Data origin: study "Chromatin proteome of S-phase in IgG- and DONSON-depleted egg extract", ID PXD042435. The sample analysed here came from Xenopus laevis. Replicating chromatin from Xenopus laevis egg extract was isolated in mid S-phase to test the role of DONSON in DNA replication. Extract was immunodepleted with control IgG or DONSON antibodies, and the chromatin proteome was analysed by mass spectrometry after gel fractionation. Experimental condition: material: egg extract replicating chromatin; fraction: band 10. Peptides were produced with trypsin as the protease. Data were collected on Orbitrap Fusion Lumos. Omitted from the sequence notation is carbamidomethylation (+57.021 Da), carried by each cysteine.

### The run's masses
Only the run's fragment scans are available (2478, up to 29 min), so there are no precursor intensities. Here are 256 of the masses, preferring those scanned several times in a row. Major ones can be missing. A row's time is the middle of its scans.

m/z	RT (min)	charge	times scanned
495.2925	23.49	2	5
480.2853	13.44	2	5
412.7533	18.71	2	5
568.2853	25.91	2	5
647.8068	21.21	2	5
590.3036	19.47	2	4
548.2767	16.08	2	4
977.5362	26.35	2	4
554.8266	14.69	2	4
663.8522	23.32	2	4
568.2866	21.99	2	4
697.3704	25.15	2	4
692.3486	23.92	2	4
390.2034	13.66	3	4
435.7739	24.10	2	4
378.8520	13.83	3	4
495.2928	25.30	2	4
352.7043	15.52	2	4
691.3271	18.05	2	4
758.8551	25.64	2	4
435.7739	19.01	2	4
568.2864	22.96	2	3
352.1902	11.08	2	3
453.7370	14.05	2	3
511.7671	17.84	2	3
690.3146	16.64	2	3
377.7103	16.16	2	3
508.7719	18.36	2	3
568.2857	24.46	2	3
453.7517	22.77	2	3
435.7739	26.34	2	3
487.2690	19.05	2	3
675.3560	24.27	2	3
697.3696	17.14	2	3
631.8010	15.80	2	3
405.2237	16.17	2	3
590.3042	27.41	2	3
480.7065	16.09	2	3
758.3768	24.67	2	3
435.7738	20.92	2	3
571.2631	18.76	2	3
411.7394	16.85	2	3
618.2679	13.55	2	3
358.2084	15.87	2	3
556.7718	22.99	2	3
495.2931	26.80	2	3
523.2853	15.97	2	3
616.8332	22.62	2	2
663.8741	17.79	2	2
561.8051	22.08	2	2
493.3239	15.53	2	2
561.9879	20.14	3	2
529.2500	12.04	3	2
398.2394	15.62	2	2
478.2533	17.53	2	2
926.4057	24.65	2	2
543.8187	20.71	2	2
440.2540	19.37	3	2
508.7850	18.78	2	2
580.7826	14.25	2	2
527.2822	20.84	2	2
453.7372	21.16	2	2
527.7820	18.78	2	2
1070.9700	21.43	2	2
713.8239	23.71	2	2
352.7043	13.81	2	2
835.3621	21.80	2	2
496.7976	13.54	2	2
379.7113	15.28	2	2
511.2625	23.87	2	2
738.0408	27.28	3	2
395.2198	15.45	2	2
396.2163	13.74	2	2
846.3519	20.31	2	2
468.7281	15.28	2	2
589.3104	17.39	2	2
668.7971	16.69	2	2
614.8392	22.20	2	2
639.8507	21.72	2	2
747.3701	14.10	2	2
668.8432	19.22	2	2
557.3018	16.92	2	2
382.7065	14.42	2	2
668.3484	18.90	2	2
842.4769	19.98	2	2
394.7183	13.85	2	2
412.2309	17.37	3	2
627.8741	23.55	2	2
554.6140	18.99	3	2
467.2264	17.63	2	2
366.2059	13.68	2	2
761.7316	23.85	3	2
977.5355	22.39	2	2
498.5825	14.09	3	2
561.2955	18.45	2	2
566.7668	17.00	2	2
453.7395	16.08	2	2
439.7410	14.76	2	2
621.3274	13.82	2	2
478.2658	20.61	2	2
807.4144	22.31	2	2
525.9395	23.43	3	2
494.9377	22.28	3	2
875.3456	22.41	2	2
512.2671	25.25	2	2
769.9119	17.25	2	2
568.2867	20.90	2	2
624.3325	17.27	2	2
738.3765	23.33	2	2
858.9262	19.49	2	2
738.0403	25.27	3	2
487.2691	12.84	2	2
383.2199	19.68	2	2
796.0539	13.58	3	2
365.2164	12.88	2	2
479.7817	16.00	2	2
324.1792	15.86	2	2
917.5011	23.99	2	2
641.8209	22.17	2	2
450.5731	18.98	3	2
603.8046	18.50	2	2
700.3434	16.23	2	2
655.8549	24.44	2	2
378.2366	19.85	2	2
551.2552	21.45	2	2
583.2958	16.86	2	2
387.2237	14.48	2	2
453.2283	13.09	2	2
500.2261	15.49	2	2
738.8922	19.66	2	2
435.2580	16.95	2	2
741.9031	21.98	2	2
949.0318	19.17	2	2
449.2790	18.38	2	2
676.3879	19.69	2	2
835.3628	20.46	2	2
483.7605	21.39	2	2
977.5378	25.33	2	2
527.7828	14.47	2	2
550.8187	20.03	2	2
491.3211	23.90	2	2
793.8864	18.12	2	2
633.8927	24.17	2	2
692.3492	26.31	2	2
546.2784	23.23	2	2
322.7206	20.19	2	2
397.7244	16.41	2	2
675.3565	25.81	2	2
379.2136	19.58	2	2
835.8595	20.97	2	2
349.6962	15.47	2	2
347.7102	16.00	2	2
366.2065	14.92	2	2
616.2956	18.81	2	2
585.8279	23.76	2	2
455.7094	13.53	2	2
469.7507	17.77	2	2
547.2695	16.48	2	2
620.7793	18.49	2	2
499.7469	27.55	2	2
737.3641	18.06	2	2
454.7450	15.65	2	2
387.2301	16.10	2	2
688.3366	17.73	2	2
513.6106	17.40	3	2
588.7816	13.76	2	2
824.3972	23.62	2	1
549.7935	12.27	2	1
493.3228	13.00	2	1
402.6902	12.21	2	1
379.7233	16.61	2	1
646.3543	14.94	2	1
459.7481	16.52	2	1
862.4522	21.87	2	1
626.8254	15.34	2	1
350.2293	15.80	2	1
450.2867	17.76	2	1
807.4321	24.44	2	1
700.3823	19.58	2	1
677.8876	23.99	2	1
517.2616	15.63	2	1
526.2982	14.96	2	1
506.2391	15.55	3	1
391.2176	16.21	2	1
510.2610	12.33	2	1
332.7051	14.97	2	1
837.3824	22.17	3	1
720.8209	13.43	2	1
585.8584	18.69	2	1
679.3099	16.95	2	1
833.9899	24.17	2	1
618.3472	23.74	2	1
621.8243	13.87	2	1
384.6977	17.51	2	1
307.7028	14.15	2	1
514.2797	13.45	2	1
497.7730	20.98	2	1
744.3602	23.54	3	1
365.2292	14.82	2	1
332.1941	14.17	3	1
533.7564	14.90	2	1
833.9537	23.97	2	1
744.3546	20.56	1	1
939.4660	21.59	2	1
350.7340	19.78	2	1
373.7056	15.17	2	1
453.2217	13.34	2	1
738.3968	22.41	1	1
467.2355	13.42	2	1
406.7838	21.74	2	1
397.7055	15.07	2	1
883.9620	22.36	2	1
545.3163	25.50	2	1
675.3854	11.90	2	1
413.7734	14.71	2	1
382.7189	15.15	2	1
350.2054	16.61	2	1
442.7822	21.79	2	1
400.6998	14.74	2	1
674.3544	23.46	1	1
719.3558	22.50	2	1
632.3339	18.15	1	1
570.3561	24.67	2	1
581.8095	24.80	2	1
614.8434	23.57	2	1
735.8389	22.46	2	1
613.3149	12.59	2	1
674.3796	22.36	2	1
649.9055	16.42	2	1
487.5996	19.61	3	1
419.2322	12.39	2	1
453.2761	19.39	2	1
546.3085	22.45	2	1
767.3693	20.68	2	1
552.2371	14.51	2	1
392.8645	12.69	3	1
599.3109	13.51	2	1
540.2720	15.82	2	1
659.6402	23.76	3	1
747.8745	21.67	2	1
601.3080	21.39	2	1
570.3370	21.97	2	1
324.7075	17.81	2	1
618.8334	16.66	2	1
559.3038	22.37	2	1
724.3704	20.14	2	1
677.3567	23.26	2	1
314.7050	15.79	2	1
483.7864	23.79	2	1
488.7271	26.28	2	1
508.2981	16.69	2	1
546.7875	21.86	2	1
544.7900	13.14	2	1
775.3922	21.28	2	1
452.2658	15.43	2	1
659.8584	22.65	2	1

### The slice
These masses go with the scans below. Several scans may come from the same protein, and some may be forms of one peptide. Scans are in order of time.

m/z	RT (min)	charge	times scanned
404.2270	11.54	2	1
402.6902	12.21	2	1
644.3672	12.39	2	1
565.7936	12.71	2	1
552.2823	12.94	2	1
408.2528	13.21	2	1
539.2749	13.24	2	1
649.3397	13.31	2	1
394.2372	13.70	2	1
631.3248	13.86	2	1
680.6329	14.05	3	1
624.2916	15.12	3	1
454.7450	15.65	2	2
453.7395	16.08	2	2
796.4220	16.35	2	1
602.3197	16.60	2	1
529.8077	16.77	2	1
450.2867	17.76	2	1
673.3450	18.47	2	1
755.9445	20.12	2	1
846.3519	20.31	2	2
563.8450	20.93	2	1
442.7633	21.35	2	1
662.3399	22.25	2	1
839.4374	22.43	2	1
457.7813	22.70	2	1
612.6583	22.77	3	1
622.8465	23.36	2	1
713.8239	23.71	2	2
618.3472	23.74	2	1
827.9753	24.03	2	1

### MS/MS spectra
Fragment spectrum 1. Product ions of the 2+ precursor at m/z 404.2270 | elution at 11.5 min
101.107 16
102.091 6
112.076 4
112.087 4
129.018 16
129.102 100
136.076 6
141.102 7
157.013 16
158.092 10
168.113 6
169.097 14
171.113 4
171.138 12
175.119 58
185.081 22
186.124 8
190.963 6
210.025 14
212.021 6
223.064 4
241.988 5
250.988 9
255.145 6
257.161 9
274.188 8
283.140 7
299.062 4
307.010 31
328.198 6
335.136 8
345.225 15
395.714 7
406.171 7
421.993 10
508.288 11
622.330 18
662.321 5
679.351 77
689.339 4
Peaks accounted for: 175.119 y1 +R, 274.188 y2 +V, 345.225 y3 +A, 508.288 y4 +Y, 622.330 y5 +N, 679.351 y6 +G, 186.124 b2 +KG, 158.092 y1-NH3, 257.161 y2-NH3, 328.198 y3-NH3, 662.321 y6-NH3, 168.113 b2-H2O, 169.097 b2-NH3, 283.140 b3-NH3, 101.107 a1, 395.714 p-NH3^2, 171.113 internal-AV, 335.136 internal-GNY, 406.171 internal-GNYA, 112.087 imm R-NH3, 136.076 imm Y
Shortlist:
  KGNYAVR (confidence 99%)
Protein: Histone H2A (h2ac1.S, Q6DKE3)

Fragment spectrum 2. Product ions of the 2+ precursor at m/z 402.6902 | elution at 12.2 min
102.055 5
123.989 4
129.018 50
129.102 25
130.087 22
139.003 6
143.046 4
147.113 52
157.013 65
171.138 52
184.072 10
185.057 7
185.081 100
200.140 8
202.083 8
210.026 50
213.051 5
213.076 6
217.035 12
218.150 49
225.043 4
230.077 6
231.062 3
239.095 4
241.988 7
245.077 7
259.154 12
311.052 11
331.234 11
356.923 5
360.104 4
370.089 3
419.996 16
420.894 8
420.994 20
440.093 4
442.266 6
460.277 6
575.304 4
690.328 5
Peaks accounted for: 147.113 y1 +K, 218.150 y2 +A, 331.234 y3 +L, 460.277 y4 +E, 575.304 y5 +D, 690.328 y6 +D, 230.077 b2 +ND, 129.102 y1-H2O, 130.087 y1-NH3, 200.140 y2-H2O, 442.266 y4-H2O, 213.051 b2-NH3, 202.083 a2, 360.104 internal-DDE, 102.055 imm E
Shortlist:
  NDDELAK (confidence 99%)
Protein: Histone H2A (h2ac1.S, Q6DKE3)

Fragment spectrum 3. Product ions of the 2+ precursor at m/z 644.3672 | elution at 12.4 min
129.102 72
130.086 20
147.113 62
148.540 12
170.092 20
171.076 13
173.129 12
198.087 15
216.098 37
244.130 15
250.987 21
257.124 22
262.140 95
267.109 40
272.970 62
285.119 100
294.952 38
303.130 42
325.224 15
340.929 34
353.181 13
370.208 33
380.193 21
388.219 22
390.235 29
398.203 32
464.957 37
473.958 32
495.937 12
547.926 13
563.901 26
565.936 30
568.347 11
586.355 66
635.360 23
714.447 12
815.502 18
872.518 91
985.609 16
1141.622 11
Peaks accounted for: 147.113 y1 +K, 262.140 y2 +D, 390.235 y3 +K, 586.355 y5 +PV, 714.447 y6 +K, 815.502 y7 +T, 872.518 y8 +G, 985.609 y9 +I, 216.098 b3 +GGT, 303.130 b4 +S, 1141.622 b12, 129.102 y1-H2O, 130.086 y1-NH3, 244.130 y2-H2O, 568.347 y5-H2O, 198.087 b3-H2O, 285.119 b4-H2O, 398.203 b5-H2O, 635.360 p-H2O^2, 325.224 internal-KPV
Shortlist:
  GGTSIGTKPVKDK (confidence 99%)
Protein: Replication factor C subunit 4 (rfc4.L, Q76LD2)

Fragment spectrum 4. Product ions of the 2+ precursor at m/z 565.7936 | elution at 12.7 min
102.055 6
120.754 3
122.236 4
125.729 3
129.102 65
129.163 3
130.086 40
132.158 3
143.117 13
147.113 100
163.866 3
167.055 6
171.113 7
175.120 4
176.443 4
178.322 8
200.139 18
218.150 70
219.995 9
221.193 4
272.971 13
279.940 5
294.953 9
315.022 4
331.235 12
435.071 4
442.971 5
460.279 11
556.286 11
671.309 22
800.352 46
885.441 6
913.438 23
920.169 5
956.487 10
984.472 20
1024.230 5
Relative to scan 2, the neutral mass is about 326.21 Da heavier. The peaks in common include scan 2's y1, y2, y3 and y4. Moved by the same mass: that scan's b2 to 556.286 (b5 here).
Peaks accounted for: 147.113 y1 +K, 218.150 y2 +A, 331.235 y3 +L, 460.279 y4 +E, 171.113 b2 +AV, 556.286 b5 +RND, 671.309 b6 +D, 800.352 b7 +E, 913.438 b8 +L, 984.472 b9 +A, 129.102 y1-H2O, 130.086 y1-NH3, 200.139 y2-H2O, 143.117 a2, 885.441 a8, 102.055 imm E
Shortlist:
  AVRNDDELAK (confidence 99%)
Protein: Histone H2A (h2ac1.S, Q6DKE3)

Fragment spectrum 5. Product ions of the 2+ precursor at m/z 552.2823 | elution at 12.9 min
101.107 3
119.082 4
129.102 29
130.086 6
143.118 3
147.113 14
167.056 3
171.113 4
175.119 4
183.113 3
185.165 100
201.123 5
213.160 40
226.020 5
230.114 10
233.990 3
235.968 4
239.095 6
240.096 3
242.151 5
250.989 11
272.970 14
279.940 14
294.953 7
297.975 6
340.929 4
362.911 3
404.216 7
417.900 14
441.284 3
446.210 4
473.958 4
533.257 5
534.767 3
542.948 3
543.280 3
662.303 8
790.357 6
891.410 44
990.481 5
Peaks accounted for: 147.113 y1 +K, 404.216 y4 +GAE, 533.257 y5 +E, 662.303 y6 +E, 790.357 y7 +Q, 891.410 y8 +T, 446.210 y8^2, 990.481 y9 +V, 213.160 b2 +IV, 129.102 y1-H2O, 130.086 y1-NH3, 185.165 a2, 543.280 p-H2O^2, 183.113 internal-VT-H2O, 201.123 internal-VT, 230.114 internal-TQ, 101.107 imm K
Shortlist:
  IVTQEEGAEK (confidence 99%)
Protein: Nucleoplasmin (P05221)

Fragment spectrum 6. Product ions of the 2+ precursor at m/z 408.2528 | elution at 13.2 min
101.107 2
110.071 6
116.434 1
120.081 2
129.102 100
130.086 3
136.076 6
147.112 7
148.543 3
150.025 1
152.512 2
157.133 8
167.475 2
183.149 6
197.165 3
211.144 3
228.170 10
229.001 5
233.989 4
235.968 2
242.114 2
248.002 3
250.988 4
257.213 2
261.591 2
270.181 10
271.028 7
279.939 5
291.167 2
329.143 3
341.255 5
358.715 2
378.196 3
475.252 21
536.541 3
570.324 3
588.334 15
Peaks accounted for: 147.112 y1 +K, 291.167 y3 +GS, 378.196 y4 +S, 475.252 y5 +P, 588.334 y6 +L, 358.715 y7^2 +K, 228.170 b2 +VK, 341.255 b3 +L, 129.102 y1-H2O, 130.086 y1-NH3, 570.324 y6-H2O, 211.144 b2-NH3, 242.114 internal-PSG, 329.143 internal-PSGS, 101.107 imm K
Shortlist:
  VKLPSGSK (confidence 95%)
Protein: Large ribosomal subunit protein uL2 (rpl8, P41116)

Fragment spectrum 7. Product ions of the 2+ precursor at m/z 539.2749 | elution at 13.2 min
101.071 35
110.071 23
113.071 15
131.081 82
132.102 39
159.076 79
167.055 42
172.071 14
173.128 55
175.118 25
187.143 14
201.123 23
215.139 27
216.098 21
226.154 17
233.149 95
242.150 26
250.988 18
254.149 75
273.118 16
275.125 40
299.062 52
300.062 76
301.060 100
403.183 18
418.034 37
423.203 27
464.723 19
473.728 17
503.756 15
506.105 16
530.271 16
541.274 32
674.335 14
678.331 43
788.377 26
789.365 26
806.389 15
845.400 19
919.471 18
Peaks accounted for: 132.102 y1 +L, 233.149 y2 +T, 541.274 y5 +HGN, 678.331 y6 +H, 806.389 y7 +Q, 919.471 y8 +I, 503.756 y9^2 +S, 159.076 b2 +AS, 674.335 b6, 845.400 b8 +GN, 423.203 b8^2, 473.728 b9^2 +T, 215.139 y2-H2O, 788.377 y7-H2O, 789.365 y7-NH3, 254.149 b3-H2O, 464.723 b9-H2O^2, 131.081 a2, 530.271 p-H2O^2, 172.071 internal-GN, 173.128 internal-SI-CO, 201.123 internal-SI, 216.098 internal-NT, 242.150 internal-IQ, 273.118 internal-GNT, 275.125 internal-HH, 403.183 internal-QHH, 101.071 imm Q, 110.071 imm H
Shortlist:
  ASIQHHGNTL (confidence 99%)
Protein: Borealin-2 (cdca9, Q4V7H8)

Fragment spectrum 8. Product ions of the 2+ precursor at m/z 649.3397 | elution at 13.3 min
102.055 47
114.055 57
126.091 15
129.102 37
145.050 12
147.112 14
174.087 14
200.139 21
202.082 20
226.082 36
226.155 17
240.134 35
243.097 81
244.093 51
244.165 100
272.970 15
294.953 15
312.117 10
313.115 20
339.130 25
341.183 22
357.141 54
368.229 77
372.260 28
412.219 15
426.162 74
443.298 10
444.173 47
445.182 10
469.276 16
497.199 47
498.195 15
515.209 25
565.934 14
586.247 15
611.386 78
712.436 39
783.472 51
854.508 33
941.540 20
Peaks accounted for: 147.112 y1 +K, 244.165 y2 +P, 372.260 y3 +K, 443.298 y4 +A, 611.386 y6 +PA, 712.436 y7 +T, 783.472 y8 +A, 854.508 y9 +A, 941.540 y10 +S, 114.055 b1 +[Acetyl]-A, 243.097 b2 +E, 357.141 b3 +N, 444.173 b4 +S, 515.209 b5 +A, 586.247 b6 +A, 129.102 y1-H2O, 226.155 y2-H2O, 339.130 b3-H2O, 426.162 b4-H2O, 497.199 b5-H2O, 174.087 internal-NS-CO, 200.139 internal-AK, 202.082 internal-NS, 226.082 internal-EN-H2O, 240.134 internal-PAA, 244.093 internal-EN, 341.183 internal-AATP, 368.229 internal-PAAK, 102.055 imm E
Shortlist:
  [Acetyl]-AENSAATPAAKPK (confidence 99%)
Protein: Histone H1.0-B (h1-0-b, P22844)

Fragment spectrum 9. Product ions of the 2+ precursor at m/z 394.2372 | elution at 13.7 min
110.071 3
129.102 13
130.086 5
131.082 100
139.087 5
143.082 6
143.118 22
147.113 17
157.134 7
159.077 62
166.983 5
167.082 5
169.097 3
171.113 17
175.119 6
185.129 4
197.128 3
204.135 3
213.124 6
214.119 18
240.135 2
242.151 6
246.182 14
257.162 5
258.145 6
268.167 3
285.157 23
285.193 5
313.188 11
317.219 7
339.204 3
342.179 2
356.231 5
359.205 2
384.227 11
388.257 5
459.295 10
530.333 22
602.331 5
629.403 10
Peaks accounted for: 147.113 y1 +K, 246.182 y2 +V, 317.219 y3 +A, 388.257 y4 +A, 459.295 y5 +A, 530.333 y6 +A, 629.403 y7 +V, 159.077 b2 +SA, 258.145 b3 +V, 129.102 y1-H2O, 130.086 y1-NH3, 240.135 b3-H2O, 131.082 a2, 143.082 internal-AA, 143.118 internal-AV-CO, 171.113 internal-AV, 214.119 internal-AAA, 242.151 internal-AVA, 285.157 internal-AAAA, 313.188 internal-AVAA
Shortlist:
  SAVAAAAVK (confidence 99%)
Protein: Borealin-2 (cdca9, Q4V7H8)

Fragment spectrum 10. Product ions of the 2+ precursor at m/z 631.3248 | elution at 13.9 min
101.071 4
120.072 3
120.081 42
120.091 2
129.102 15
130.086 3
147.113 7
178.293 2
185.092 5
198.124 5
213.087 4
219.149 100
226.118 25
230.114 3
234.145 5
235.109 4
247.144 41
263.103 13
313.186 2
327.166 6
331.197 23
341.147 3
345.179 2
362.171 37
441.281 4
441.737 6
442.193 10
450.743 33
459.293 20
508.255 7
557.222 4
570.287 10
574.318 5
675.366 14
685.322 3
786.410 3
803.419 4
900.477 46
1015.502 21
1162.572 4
Peaks accounted for: 147.113 y1 +K, 234.145 y2 +S, 331.197 y3 +P, 459.293 y4 +K, 574.318 y5 +D, 675.366 y6 +T, 803.419 y7 +Q, 900.477 y8 +P, 450.743 y8^2, 1015.502 y9 +D, 508.255 y9^2, 1162.572 y10 +F, 247.144 b2 +VF, 362.171 b3 +D, 129.102 y1-H2O, 130.086 y1-NH3, 313.186 y3-H2O, 441.281 y4-H2O, 441.737 y8-H2O^2, 219.149 a2, 185.092 internal-PS, 198.124 internal-PQ-CO, 213.087 internal-DP, 226.118 internal-PQ, 230.114 internal-QT, 235.109 internal-FD-CO, 263.103 internal-FD, 327.166 internal-PQT, 341.147 internal-DPQ, 345.179 internal-TDK, 442.193 internal-DPQT, 570.287 internal-PQTDK, 101.071 imm Q, 120.081 imm F
Shortlist:
  VFDPQTDKPSK (confidence 99%)
Protein: Actin-related protein 2/3 complex subunit 3-A (arpc3-a, A1DPK7) (or a close relative)

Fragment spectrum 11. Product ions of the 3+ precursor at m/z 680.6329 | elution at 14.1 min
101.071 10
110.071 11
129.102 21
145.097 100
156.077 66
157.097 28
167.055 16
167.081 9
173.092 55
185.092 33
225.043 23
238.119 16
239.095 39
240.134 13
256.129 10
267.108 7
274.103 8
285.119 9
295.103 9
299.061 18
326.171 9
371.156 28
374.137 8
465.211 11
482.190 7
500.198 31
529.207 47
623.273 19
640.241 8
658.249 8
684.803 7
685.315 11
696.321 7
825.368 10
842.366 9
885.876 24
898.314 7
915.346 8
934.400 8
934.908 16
Peaks accounted for: 156.077 y1 +H, 285.119 y2 +E, 529.207 y4 +PM[Oxidation], 658.249 y5 +E, 915.346 y7 +QE, 684.803 y11^2, 842.366 y14^2 +ADE, 885.876 y15^2 +S, 934.400 y16^2 +P, 623.273 y16^3, 173.092 b2 +TA, 267.108 y2-H2O, 465.211 y4-CH4SO, 640.241 y5-H2O, 898.314 y7-NH3, 145.097 a2, 157.097 internal-PS-CO, 167.081 internal-PS-H2O, 185.092 internal-PS, 238.119 internal-APS-H2O, 256.129 internal-APS, 274.103 internal-SAD, 326.171 internal-EPV, 371.156 internal-PSAD, 374.137 internal-EPM[Oxidation], 500.198 internal-PSADE, 101.071 imm Q, 110.071 imm H, 934.908 y16^2 isotope
Shortlist:
  TAPSADEPVEKQEEPM[Oxidation]EH (confidence 99%)
Protein: Proteasome subunit alpha type (XELAEV_18024624mg, A0A974HLF3)

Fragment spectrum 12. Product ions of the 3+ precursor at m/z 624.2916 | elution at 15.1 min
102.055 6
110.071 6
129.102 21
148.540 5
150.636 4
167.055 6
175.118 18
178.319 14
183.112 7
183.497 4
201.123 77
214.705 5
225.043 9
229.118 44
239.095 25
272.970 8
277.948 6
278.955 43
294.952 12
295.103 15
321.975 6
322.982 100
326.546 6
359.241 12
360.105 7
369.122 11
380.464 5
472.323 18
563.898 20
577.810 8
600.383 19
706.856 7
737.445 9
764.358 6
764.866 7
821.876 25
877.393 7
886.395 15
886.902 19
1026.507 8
Peaks accounted for: 175.118 y1 +R, 359.241 y3 +AL, 472.323 y4 +L, 600.383 y5 +Q, 737.445 y6 +H, 1026.507 y8 +CE, 577.810 y9^2 +K, 706.856 y11^2 +EE, 764.358 y12^2 +D, 821.876 y13^2 +D, 886.395 y14^2 +E, 229.118 b2 +VE, 877.393 y14-H2O^2, 201.123 a2, 360.105 internal-EDD, 102.055 imm E, 110.071 imm H, 764.866 y12^2 isotope, 886.902 y14^2 isotope
Shortlist:
  VEDDEEKCEHQLALR (confidence 99%)
Protein: Nucleoplasmin (P05221)

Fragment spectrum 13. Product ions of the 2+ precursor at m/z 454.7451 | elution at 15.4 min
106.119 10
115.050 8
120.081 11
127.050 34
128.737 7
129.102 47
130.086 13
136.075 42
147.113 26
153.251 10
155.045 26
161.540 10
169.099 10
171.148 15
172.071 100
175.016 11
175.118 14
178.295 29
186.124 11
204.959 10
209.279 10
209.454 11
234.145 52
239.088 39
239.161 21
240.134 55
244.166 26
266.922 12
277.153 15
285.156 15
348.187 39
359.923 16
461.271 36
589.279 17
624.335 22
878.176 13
Peaks accounted for: 147.113 y1 +K, 234.145 y2 +S, 348.187 y3 +N, 461.271 y4 +L, 624.335 y5 +Y, 172.071 b2 +GN, 285.156 b3 +L, 129.102 y1-H2O, 130.086 y1-NH3, 155.045 b2-NH3, 277.153 internal-LY, 136.075 imm Y
Shortlist:
  GNLYLNSK (confidence 99%)
Protein: Mucin-3A isoform X1 (LOC108711332, A0A8J1MNM6)

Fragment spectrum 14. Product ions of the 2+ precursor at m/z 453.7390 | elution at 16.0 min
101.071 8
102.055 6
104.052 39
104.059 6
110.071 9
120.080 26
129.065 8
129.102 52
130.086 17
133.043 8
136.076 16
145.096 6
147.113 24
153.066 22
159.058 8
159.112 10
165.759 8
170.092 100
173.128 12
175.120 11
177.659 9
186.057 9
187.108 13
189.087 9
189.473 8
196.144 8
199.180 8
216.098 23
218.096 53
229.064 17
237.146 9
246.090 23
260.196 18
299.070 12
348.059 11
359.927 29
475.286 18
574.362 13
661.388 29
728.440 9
Peaks accounted for: 147.113 y1 +K, 260.196 y2 +L, 475.286 y4 +SQ, 661.388 y6 +SV, 246.090 b2 +NM, 129.102 y1-H2O, 130.086 y1-NH3, 229.064 b2-NH3, 218.096 a2, 101.071 imm Q, 104.052 imm M
Shortlist:
  NMSVSQLK (confidence 90%)
Protein: Actin-related protein 2/3 complex subunit 1A-A (arpc1a-a, Q8AVT9) (or a close relative)

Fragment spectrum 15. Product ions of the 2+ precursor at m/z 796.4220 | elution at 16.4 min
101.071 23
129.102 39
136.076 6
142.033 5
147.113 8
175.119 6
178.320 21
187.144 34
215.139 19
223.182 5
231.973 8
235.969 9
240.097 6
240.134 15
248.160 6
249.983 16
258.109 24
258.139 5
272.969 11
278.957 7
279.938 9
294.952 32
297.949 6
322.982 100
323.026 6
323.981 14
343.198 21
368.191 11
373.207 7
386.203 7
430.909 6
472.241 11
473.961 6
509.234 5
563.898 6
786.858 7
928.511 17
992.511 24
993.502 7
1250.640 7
Peaks accounted for: 147.113 y1 +K, 248.160 y2 +T, 509.234 y4 +NM[Oxidation], 992.511 y9, 215.139 b2 +TL, 343.198 b3 +Q, 472.241 b4 +E, 129.102 y1-H2O, 928.511 y9-CH4SO, 187.144 a2, 368.191 internal-QEK-H2O, 386.203 internal-QEK, 101.071 imm Q
Shortlist:
  TLQEKPSSVLNM[Oxidation]TK (confidence 99%)
Protein: Death-associated protein-like 1.L (dapl1.L, A3KMT2) (or a close relative)

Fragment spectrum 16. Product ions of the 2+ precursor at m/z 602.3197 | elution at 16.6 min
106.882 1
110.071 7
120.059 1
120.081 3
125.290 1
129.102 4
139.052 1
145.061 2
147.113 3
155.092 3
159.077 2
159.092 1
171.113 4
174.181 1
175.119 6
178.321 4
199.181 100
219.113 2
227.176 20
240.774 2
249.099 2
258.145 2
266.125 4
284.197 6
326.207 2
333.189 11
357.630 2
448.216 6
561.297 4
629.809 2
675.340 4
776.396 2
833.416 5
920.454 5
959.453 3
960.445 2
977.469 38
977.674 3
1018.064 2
Peaks accounted for: 175.119 y1 +R, 333.189 y3 +SA, 448.216 y4 +D, 561.297 y5 +L, 675.340 y6 +N, 776.396 y7 +T, 833.416 y8 +G, 920.454 y9 +S, 977.469 y10 +G, 227.176 b2 +II, 284.197 b3 +G, 959.453 y10-H2O, 960.445 y10-NH3, 199.181 a2, 145.061 internal-GS, 159.077 internal-GT, 171.113 internal-IG, 258.145 internal-IGS
Shortlist:
  IIGSGTNLDSAR (confidence 99%)
Protein: L-lactate dehydrogenase C chain (ldhc, P42121) (or a close relative)

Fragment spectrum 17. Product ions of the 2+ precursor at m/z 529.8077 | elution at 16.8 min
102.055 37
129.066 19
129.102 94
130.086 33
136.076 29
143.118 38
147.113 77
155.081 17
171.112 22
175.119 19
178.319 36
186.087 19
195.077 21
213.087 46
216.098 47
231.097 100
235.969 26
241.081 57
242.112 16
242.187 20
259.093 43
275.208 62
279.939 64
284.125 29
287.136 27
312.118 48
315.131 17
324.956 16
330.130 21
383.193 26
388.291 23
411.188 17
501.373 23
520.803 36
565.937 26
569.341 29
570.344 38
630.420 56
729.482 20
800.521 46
Peaks accounted for: 147.113 y1 +K, 275.208 y2 +K, 388.291 y3 +L, 501.373 y4 +L, 630.420 y5 +E, 729.482 y6 +V, 800.521 y7 +A, 259.093 b2 +EE, 330.130 b3 +A, 129.102 y1-H2O, 130.086 y1-NH3, 241.081 b2-H2O, 312.118 b3-H2O, 411.188 b4-H2O, 102.055 a1, 231.097 a2, 520.803 p-H2O^2, 143.118 internal-AV-CO, 171.112 internal-AV, 242.187 internal-LK
Shortlist:
  EEAVELLKK (confidence 99%)
Protein: Proteasome subunit beta (psmb2.L, Q6GQ40)

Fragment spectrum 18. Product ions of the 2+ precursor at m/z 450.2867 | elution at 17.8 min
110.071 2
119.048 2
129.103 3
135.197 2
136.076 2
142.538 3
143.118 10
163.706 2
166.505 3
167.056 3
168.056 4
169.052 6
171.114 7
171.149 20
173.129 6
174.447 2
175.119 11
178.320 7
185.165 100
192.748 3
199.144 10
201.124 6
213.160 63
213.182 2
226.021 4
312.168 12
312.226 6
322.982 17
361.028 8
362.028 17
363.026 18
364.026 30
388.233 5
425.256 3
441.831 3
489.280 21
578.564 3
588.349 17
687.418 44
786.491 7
Peaks accounted for: 175.119 y1 +R, 388.233 y4 +GGV, 489.280 y5 +T, 588.349 y6 +V, 687.418 y7 +V, 786.491 y8 +V, 213.160 b2 +IV, 312.226 b3 +V, 185.165 a2, 171.149 internal-VV-CO, 173.129 internal-VT-CO, 199.144 internal-VV, 201.124 internal-VT
Shortlist:
  IVVVTGGVR (confidence 99%)
Protein: L-lactate dehydrogenase C chain (ldhc, P42121) (or a close relative)

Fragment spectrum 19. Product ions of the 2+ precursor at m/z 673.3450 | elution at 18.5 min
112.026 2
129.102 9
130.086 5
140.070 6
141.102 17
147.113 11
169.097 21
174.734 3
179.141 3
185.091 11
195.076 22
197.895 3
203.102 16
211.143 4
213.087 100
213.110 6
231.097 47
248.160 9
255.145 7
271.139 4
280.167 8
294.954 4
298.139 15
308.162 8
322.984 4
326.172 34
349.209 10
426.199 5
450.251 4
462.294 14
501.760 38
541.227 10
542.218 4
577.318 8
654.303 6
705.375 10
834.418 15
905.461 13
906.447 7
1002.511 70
Peaks accounted for: 147.113 y1 +K, 248.160 y2 +T, 349.209 y3 +T, 462.294 y4 +L, 577.318 y5 +D, 705.375 y6 +Q, 834.418 y7 +E, 905.461 y8 +A, 1002.511 y9 +P, 501.760 y9^2, 231.097 b2 +ET, 129.102 y1-H2O, 130.086 y1-NH3, 213.087 b2-H2O, 326.172 b3-H2O, 203.102 a2, 141.102 internal-PA-CO, 169.097 internal-PA, 211.143 internal-LP, 298.139 internal-PAE, 426.199 internal-PAEQ, 541.227 internal-PAEQD
Shortlist:
  ETLPAEQDLTTK (confidence 99%)
Protein: Proteasome subunit alpha type (XELAEV_18024624mg, A0A974HLF3)

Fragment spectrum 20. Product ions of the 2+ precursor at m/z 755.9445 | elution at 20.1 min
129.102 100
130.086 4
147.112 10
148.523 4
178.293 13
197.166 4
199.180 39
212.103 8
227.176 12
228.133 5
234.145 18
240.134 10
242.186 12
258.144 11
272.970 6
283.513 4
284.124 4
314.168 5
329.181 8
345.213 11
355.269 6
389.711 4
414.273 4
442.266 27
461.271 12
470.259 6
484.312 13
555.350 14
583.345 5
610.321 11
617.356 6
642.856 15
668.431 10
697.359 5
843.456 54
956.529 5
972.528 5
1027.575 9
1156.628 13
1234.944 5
Peaks accounted for: 147.112 y1 +K, 234.145 y2 +S, 461.271 y4 +NI, 617.356 y6 +GV, 843.456 y8 +PE, 956.529 y9 +L, 1027.575 y10 +A, 1156.628 y11 +E, 642.856 y12^2 +K, 227.176 b2 +II, 355.269 b3 +K, 484.312 b4 +E, 555.350 b5 +A, 668.431 b6 +L, 129.102 y1-H2O, 130.086 y1-NH3, 470.259 y9-NH3^2, 199.180 a2, 228.133 internal-NI, 240.134 internal-KE-H2O, 242.186 internal-IK, 258.144 internal-KE, 284.124 internal-PEG, 314.168 internal-EAL, 329.181 internal-KEA, 442.266 internal-IKEA, 610.321 internal-PEGVNI
Shortlist:
  IIKEALPEGVNISK (confidence 99%)
Protein: DNA polymerase epsilon subunit 3 (pole3.L, Q6WSQ3)

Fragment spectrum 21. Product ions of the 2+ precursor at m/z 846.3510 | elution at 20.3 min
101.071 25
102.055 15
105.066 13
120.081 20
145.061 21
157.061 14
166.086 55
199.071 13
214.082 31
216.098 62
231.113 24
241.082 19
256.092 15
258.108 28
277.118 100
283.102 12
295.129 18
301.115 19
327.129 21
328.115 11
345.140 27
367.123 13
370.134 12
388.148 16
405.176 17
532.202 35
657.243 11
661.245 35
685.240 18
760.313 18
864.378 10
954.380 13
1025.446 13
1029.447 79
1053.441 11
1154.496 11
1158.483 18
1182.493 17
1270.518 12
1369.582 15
Peaks accounted for: 166.086 y1 +F, 295.129 y2 +E, 661.245 y5 +E[Cation:Na]SQ, 1029.447 y9, 1158.483 y10 +E, 145.061 b2 +GS, 760.313 b8, 1182.493 b12, 277.118 y2-H2O, 405.176 y3-H2O, 214.082 b3-H2O, 301.115 b4-H2O, 388.148 b5-H2O, 1154.496 a12, 216.098 internal-SQ, 258.108 internal-QE, 327.129 internal-SQE-H2O, 345.140 internal-SQE, 367.123 internal-E[Cation:Na]SQ, 101.071 imm Q, 102.055 imm E, 120.081 imm F
Shortlist:
  GSSSSQEPTAVESQEF plus a sodium ion in place of a proton (+21.982 Da), site not determined (confidence 90%)
Protein: Histone H2A (h2ac1.S, Q6DKE3)

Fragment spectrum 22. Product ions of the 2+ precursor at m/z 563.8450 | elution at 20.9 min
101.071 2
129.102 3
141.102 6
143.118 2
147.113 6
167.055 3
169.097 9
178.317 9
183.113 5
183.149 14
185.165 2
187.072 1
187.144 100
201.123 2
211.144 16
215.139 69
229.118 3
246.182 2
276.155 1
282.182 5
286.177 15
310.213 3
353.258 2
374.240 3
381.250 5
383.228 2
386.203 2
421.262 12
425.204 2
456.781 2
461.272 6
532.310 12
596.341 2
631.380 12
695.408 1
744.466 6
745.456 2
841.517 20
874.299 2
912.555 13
Peaks accounted for: 147.113 y1 +K, 246.182 y2 +V, 374.240 y4 +GA, 461.272 y5 +S, 532.310 y6 +A, 631.380 y7 +V, 744.466 y8 +L, 841.517 y9 +P, 421.262 y9^2, 912.555 y10 +A, 456.781 y10^2, 215.139 b2 +TI, 286.177 b3 +A, 383.228 b4 +P, 129.102 y1-H2O, 187.144 a2, 141.102 internal-AP-CO, 169.097 internal-AP, 183.149 internal-PL-CO, 211.144 internal-PL, 282.182 internal-IAP, 310.213 internal-PLV, 381.250 internal-APLV
Shortlist:
  TIAPLVASGAVK (confidence 99%)
Protein: DNA replication complex GINS protein SLD5 (gins4, Q7ZT48)

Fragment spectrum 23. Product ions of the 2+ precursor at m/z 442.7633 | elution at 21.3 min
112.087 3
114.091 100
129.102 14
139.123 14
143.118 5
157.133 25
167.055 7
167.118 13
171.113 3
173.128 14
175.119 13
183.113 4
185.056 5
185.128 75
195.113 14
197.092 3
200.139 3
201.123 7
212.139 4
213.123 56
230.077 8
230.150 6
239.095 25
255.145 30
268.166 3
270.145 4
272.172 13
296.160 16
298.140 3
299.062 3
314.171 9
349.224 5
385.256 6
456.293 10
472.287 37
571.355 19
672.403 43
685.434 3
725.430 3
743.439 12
Peaks accounted for: 175.119 y1 +R, 272.172 y2 +P, 472.287 y4 +LS, 571.355 y5 +V, 185.128 b2 +LA, 314.171 b3 +E, 255.145 y2-NH3, 167.118 b2-H2O, 296.160 b3-H2O, 157.133 a2, 112.087 imm R-NH3
Shortlist:
  LAEVLSPR (confidence 90%)
Protein: Rho guanine nucleotide exchange factor 17 (arhgef17.L, A0A1L8HJY5)

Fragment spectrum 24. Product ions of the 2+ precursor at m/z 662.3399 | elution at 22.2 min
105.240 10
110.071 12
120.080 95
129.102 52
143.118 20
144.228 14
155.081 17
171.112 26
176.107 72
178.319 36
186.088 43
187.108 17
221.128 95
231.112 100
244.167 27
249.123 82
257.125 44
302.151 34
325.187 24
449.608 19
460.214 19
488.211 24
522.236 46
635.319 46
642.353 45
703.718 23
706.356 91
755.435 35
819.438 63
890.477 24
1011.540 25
Peaks accounted for: 522.236 y4, 635.319 y5 +L, 706.356 y6 +A, 819.438 y7 +L, 890.477 y8 +A, 249.123 b2 +FT, 642.353 y6-CH4SO, 231.112 b2-H2O, 302.151 b3-H2O, 488.211 b5-NH3, 221.128 a2, 186.088 internal-AN, 257.125 internal-ANA, 120.080 imm F
Shortlist:
  FTANALALAM[Oxidation]ER (confidence 99%)

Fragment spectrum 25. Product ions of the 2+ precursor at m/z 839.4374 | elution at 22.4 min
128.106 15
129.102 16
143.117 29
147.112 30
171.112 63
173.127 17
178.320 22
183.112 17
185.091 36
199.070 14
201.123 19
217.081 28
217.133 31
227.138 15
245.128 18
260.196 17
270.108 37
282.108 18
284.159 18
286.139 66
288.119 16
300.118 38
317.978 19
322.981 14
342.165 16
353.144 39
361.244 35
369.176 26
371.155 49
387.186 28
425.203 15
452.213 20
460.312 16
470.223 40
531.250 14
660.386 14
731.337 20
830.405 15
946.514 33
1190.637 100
Peaks accounted for: 147.112 y1 +K, 260.196 y2 +L, 361.244 y3 +T, 460.312 y4 +V, 660.386 y6 +AE, 946.514 y9 +GTQ, 1190.637 y11 +PF, 171.112 b2 +VA, 286.139 b3 +D, 387.186 b4 +T, 129.102 y1-H2O, 369.176 b4-H2O, 470.223 b5-H2O, 143.117 a2, 173.127 internal-VT-CO, 183.112 internal-VT-H2O, 199.070 internal-DT-H2O, 201.123 internal-VT, 217.081 internal-DT, 217.133 internal-PF-CO, 245.128 internal-PF, 270.108 internal-ADT-H2O, 288.119 internal-ADT, 531.250 internal-PFGTQ
Shortlist:
  VADTTPFGTQAEVTLK (confidence 99%)
Protein: carbonyl reductase (NADPH) (cbr1.S, Q5PPZ0)

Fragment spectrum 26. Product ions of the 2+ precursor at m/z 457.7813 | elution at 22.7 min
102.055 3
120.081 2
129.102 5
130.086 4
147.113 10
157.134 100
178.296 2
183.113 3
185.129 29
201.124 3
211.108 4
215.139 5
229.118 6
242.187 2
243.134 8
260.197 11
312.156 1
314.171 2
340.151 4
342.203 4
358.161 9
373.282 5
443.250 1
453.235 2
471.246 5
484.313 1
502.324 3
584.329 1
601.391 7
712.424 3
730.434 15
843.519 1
Peaks accounted for: 147.113 y1 +K, 260.197 y2 +L, 373.282 y3 +L, 502.324 y4 +E, 601.391 y5 +V, 730.434 y6 +E, 843.519 y7 +L, 185.129 b2 +AL, 314.171 b3 +E, 129.102 y1-H2O, 130.086 y1-NH3, 242.187 y2-H2O, 484.313 y4-H2O, 712.424 y6-H2O, 157.134 a2, 201.124 internal-EV-CO, 211.108 internal-EV-H2O, 215.139 internal-LE-CO, 229.118 internal-EV, 243.134 internal-LE, 340.151 internal-EVE-H2O, 342.203 internal-LEV, 358.161 internal-EVE, 471.246 internal-LEVE, 102.055 imm E
Shortlist:
  ALEVELLK (confidence 99%)
Protein: Borealin-2 (cdca9, Q4V7H8)

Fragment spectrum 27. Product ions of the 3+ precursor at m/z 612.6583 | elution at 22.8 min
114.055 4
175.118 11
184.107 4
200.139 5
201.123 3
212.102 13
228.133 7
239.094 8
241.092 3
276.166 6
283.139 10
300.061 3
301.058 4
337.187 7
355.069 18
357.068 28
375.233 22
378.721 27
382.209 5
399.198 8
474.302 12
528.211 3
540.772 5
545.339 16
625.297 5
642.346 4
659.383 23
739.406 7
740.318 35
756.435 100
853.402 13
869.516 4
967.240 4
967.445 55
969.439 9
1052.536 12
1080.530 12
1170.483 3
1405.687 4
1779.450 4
Peaks accounted for: 175.118 y1 +R, 276.166 y2 +T, 375.233 y3 +V, 474.302 y4 +V, 545.339 y5 +A, 659.383 y6 +N, 756.435 y7 +P, 378.721 y7^2, 869.516 y8 +L, 114.055 b1 +[Acetyl]-A, 399.198 b3 +ER, 625.297 b5 +PE, 740.318 b6 +D, 853.402 b7 +L, 967.445 b8 +N, 1080.530 b9 +L, 540.772 b9^2, 739.406 y7-NH3, 1052.536 a9, 184.107 internal-PN-CO, 200.139 internal-LN-CO, 201.123 internal-VT, 212.102 internal-PN, 228.133 internal-LN, 283.139 internal-PNA, 382.209 internal-PNAV
Shortlist:
  [Acetyl]-AERPEDLNLPNAVVTR (confidence 99%)
Protein: DNA polymerase epsilon subunit 3 (pole3.L, Q6WSQ3)

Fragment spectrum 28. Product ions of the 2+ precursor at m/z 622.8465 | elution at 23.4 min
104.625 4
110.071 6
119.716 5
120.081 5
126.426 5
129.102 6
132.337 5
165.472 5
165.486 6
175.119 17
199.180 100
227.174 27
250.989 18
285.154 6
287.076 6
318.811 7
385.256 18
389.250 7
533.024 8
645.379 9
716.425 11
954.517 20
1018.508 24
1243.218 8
Peaks accounted for: 175.119 y1 +R, 385.256 y3 +PI, 645.379 y5 +M[Oxidation]L, 716.425 y6 +A, 1018.508 y9 +GNM, 227.174 b2 +LI, 954.517 y9-CH4SO, 199.180 a2, 285.154 internal-IGN
Shortlist:
  LIGNMAM[Oxidation]LPIR (confidence 95%)
Protein: Actin-related protein 2/3 complex subunit 3-A (arpc3-a, A1DPK7) (or a close relative)

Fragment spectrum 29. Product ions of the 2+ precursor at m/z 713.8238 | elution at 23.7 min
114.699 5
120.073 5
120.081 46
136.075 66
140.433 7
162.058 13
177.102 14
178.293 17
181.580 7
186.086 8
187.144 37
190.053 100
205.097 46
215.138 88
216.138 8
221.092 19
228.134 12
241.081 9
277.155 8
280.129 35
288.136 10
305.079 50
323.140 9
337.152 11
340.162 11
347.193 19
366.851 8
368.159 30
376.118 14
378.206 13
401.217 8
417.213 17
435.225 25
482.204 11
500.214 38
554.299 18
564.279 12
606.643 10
Peaks accounted for: 347.193 y3 +AEK, 190.053 b1 +[Acetyl]-M[Oxidation], 305.079 b2 +D, 376.118 b3 +A, 241.081 b2-CH4SO, 162.058 a1, 120.081 imm F
Shortlist:
  [Acetyl]-M[Oxidation]DASEVEFLAEK (confidence 90%)
Protein: DNA replication complex GINS protein PSF2 (gins2, Q7ZT46)

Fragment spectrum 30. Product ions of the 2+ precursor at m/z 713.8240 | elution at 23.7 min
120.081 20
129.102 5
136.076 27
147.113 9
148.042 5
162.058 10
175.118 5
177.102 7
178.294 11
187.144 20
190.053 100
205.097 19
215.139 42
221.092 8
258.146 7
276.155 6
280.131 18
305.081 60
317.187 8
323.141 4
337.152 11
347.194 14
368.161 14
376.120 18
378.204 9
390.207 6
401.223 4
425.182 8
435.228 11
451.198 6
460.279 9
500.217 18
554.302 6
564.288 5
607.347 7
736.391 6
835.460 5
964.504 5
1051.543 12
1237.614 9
Same precursor as scan 29 and at about the same time. Shared peaks include scan 29's b1, b2, b3 and y3.
Peaks accounted for: 147.113 y1 +K, 276.155 y2 +E, 347.194 y3 +A, 460.279 y4 +L, 607.347 y5 +F, 736.391 y6 +E, 835.460 y7 +V, 964.504 y8 +E, 1051.543 y9 +S, 190.053 b1 +[Acetyl]-M[Oxidation], 305.081 b2 +D, 376.120 b3 +A, 129.102 y1-H2O, 258.146 y2-H2O, 162.058 a1, 390.207 internal-EFL, 120.081 imm F
Shortlist:
  [Acetyl]-M[Oxidation]DASEVEFLAEK (confidence 99%)
Protein: DNA replication complex GINS protein PSF2 (gins2, Q7ZT46)

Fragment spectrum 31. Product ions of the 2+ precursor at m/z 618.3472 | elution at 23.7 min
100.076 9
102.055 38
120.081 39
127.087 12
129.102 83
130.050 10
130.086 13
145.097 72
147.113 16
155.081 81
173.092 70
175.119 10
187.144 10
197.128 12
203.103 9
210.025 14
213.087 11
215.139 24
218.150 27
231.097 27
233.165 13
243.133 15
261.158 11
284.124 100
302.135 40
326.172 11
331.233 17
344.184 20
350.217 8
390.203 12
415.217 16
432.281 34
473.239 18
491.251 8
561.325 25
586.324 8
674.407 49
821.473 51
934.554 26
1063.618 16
Peaks accounted for: 147.113 y1 +K, 218.150 y2 +A, 331.233 y3 +I, 432.281 y4 +T, 561.325 y5 +E, 674.407 y6 +I, 821.473 y7 +F, 934.554 y8 +L, 173.092 b2 +AT, 302.135 b3 +E, 415.217 b4 +L, 129.102 y1-H2O, 130.086 y1-NH3, 155.081 b2-H2O, 284.124 b3-H2O, 145.097 a2, 187.144 internal-TI-CO, 197.128 internal-TI-H2O, 203.103 internal-TE-CO, 213.087 internal-TE-H2O, 215.139 internal-TI, 231.097 internal-TE, 233.165 internal-LF-CO, 243.133 internal-EL, 261.158 internal-LF, 326.172 internal-TEL-H2O, 344.184 internal-TEL, 390.203 internal-ELF, 491.251 internal-TELF, 102.055 imm E, 120.081 imm F
Shortlist:
  ATELFIETIAK (confidence 99%)
Protein: Transcription factor CBF/NF-Y/archaeal histone domain-containing protein (XELAEV_18017233mg, A0A974DAW6)

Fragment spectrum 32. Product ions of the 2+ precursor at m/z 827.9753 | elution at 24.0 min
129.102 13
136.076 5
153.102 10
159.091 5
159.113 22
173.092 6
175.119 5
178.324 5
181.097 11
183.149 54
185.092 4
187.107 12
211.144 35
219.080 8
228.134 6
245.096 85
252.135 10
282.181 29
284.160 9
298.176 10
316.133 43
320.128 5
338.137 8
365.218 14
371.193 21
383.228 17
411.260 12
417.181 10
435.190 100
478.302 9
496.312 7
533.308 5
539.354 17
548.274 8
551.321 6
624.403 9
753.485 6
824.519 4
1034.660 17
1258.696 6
Peaks accounted for: 338.137 y3 +M[Oxidation]AT, 435.190 y4 +P, 548.274 y5 +L, 1258.696 y12, 187.107 b2 +SV, 284.160 b3 +P, 173.092 y2-H2O, 320.128 y3-H2O, 371.193 y4-CH4SO, 417.181 y4-H2O, 551.321 b6-H2O, 159.113 a2, 282.181 internal-PIA, 298.176 internal-PSI, 316.133 internal-PM[Oxidation]A, 383.228 internal-PIAT, 411.260 internal-PSIL, 496.312 internal-PIATL, 624.403 internal-PIATLK
Shortlist:
  SVPIATLKPSILPM[Oxidation]AT (confidence 80%)
  other (confidence 20%)
Protein: Nucleoplasmin (P05221), if the peptide is right

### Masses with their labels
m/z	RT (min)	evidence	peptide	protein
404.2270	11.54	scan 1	KGNYAVR	h2ac1.S
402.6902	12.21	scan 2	NDDELAK	h2ac1.S
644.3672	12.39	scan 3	GGTSIGTKPVKDK	rfc4.L
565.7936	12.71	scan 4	AVRNDDELAK	h2ac1.S
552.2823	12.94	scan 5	IVTQEEGAEK	Nucleoplasmin (P05221)
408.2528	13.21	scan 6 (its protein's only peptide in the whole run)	VKLPSGSK	rpl8 (rests on one peptide)
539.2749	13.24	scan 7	ASIQHHGNTL	cdca9
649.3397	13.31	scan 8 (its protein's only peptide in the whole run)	[Acetyl]-AENSAATPAAKPK	h1-0-b (rests on one peptide)
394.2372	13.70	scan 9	SAVAAAAVK	cdca9
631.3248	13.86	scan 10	VFDPQTDKPSK	arpc3-a (or a close relative)
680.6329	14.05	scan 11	TAPSADEPVEKQEEPM[Oxidation]EH	Proteasome subunit alpha type (A0A974HLF3)
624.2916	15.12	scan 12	VEDDEEKCEHQLALR	Nucleoplasmin (P05221)
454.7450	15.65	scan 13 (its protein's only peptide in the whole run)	GNLYLNSK	Mucin-3A isoform X1 (A0A8J1MNM6) (rests on one peptide)
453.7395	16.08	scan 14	NMSVSQLK	arpc1a-a (or a close relative)
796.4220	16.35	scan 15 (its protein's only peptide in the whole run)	TLQEKPSSVLNM[Oxidation]TK	dapl1.L (or a close relative) (rests on one peptide)
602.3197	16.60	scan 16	IIGSGTNLDSAR	ldhc (or a close relative)
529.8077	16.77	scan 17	EEAVELLKK	psmb2.L
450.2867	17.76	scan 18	IVVVTGGVR	ldhc (or a close relative)
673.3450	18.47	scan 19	ETLPAEQDLTTK	Proteasome subunit alpha type (A0A974HLF3)
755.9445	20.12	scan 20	IIKEALPEGVNISK	pole3.L
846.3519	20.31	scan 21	GSSSSQEPTAVESQEF with a sodium ion in place of a proton (+21.982 Da); the site is not settled	h2ac1.S
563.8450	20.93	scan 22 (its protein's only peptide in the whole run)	TIAPLVASGAVK	gins4 (rests on one peptide)
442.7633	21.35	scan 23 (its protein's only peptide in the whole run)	LAEVLSPR	arhgef17.L (rests on one peptide)
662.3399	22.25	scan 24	FTANALALAM[Oxidation]ER	-
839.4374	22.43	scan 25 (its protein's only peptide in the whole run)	VADTTPFGTQAEVTLK	cbr1.S (rests on one peptide)
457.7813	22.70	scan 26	ALEVELLK	cdca9
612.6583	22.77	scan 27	[Acetyl]-AERPEDLNLPNAVVTR	pole3.L
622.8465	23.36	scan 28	LIGNMAM[Oxidation]LPIR	arpc3-a (or a close relative)
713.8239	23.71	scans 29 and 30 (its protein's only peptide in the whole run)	[Acetyl]-M[Oxidation]DASEVEFLAEK	gins2 (rests on one peptide)
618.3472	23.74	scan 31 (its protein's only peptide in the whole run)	ATELFIETIAK	Transcription factor CBF/NF-Y/archaeal histone domain-containing protein (A0A974DAW6) (rests on one peptide)
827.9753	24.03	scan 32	SVPIATLKPSILPM[Oxidation]AT (uncertain)	Nucleoplasmin (P05221), if the peptide is right

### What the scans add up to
- Scans 1, 2, 4 and 21: 4 peptides of Histone H2A (h2ac1.S, Q6DKE3). These scans cover residues 37-43, 87-96 and 124-139 of its 139 residues.
- Scans 5 and 12: 2 peptides of Nucleoplasmin (P05221). These scans cover residues 34-48 and 65-74 of its 200 residues. Scan 32 may belong here too.
- Scans 7, 9 and 26: 3 peptides of Borealin-2 (cdca9, Q4V7H8). These scans cover residues 71-78, 100-108 and 287-296 of its 296 residues.
- Scans 10 and 28: 2 peptides of Actin-related protein 2/3 complex subunit 3-A (arpc3-a, A1DPK7). These scans cover residues 15-25 and 148-158 of its 178 residues. Each could also come from a close relative.
- Scans 11 and 19: 2 peptides of Proteasome subunit alpha type (XELAEV_18024624mg, A0A974HLF3). These scans cover residues 231-242 and 278-295 of its 295 residues.
- Scans 16 and 18: 2 peptides of L-lactate dehydrogenase C chain (ldhc, P42121). These scans cover residues 92-100 and 159-170 of its 334 residues. Each could also come from a close relative.
- Scans 20 and 27: 2 peptides of DNA polymerase epsilon subunit 3 (pole3.L, Q6WSQ3). These scans cover residues 2-31 of its 147 residues.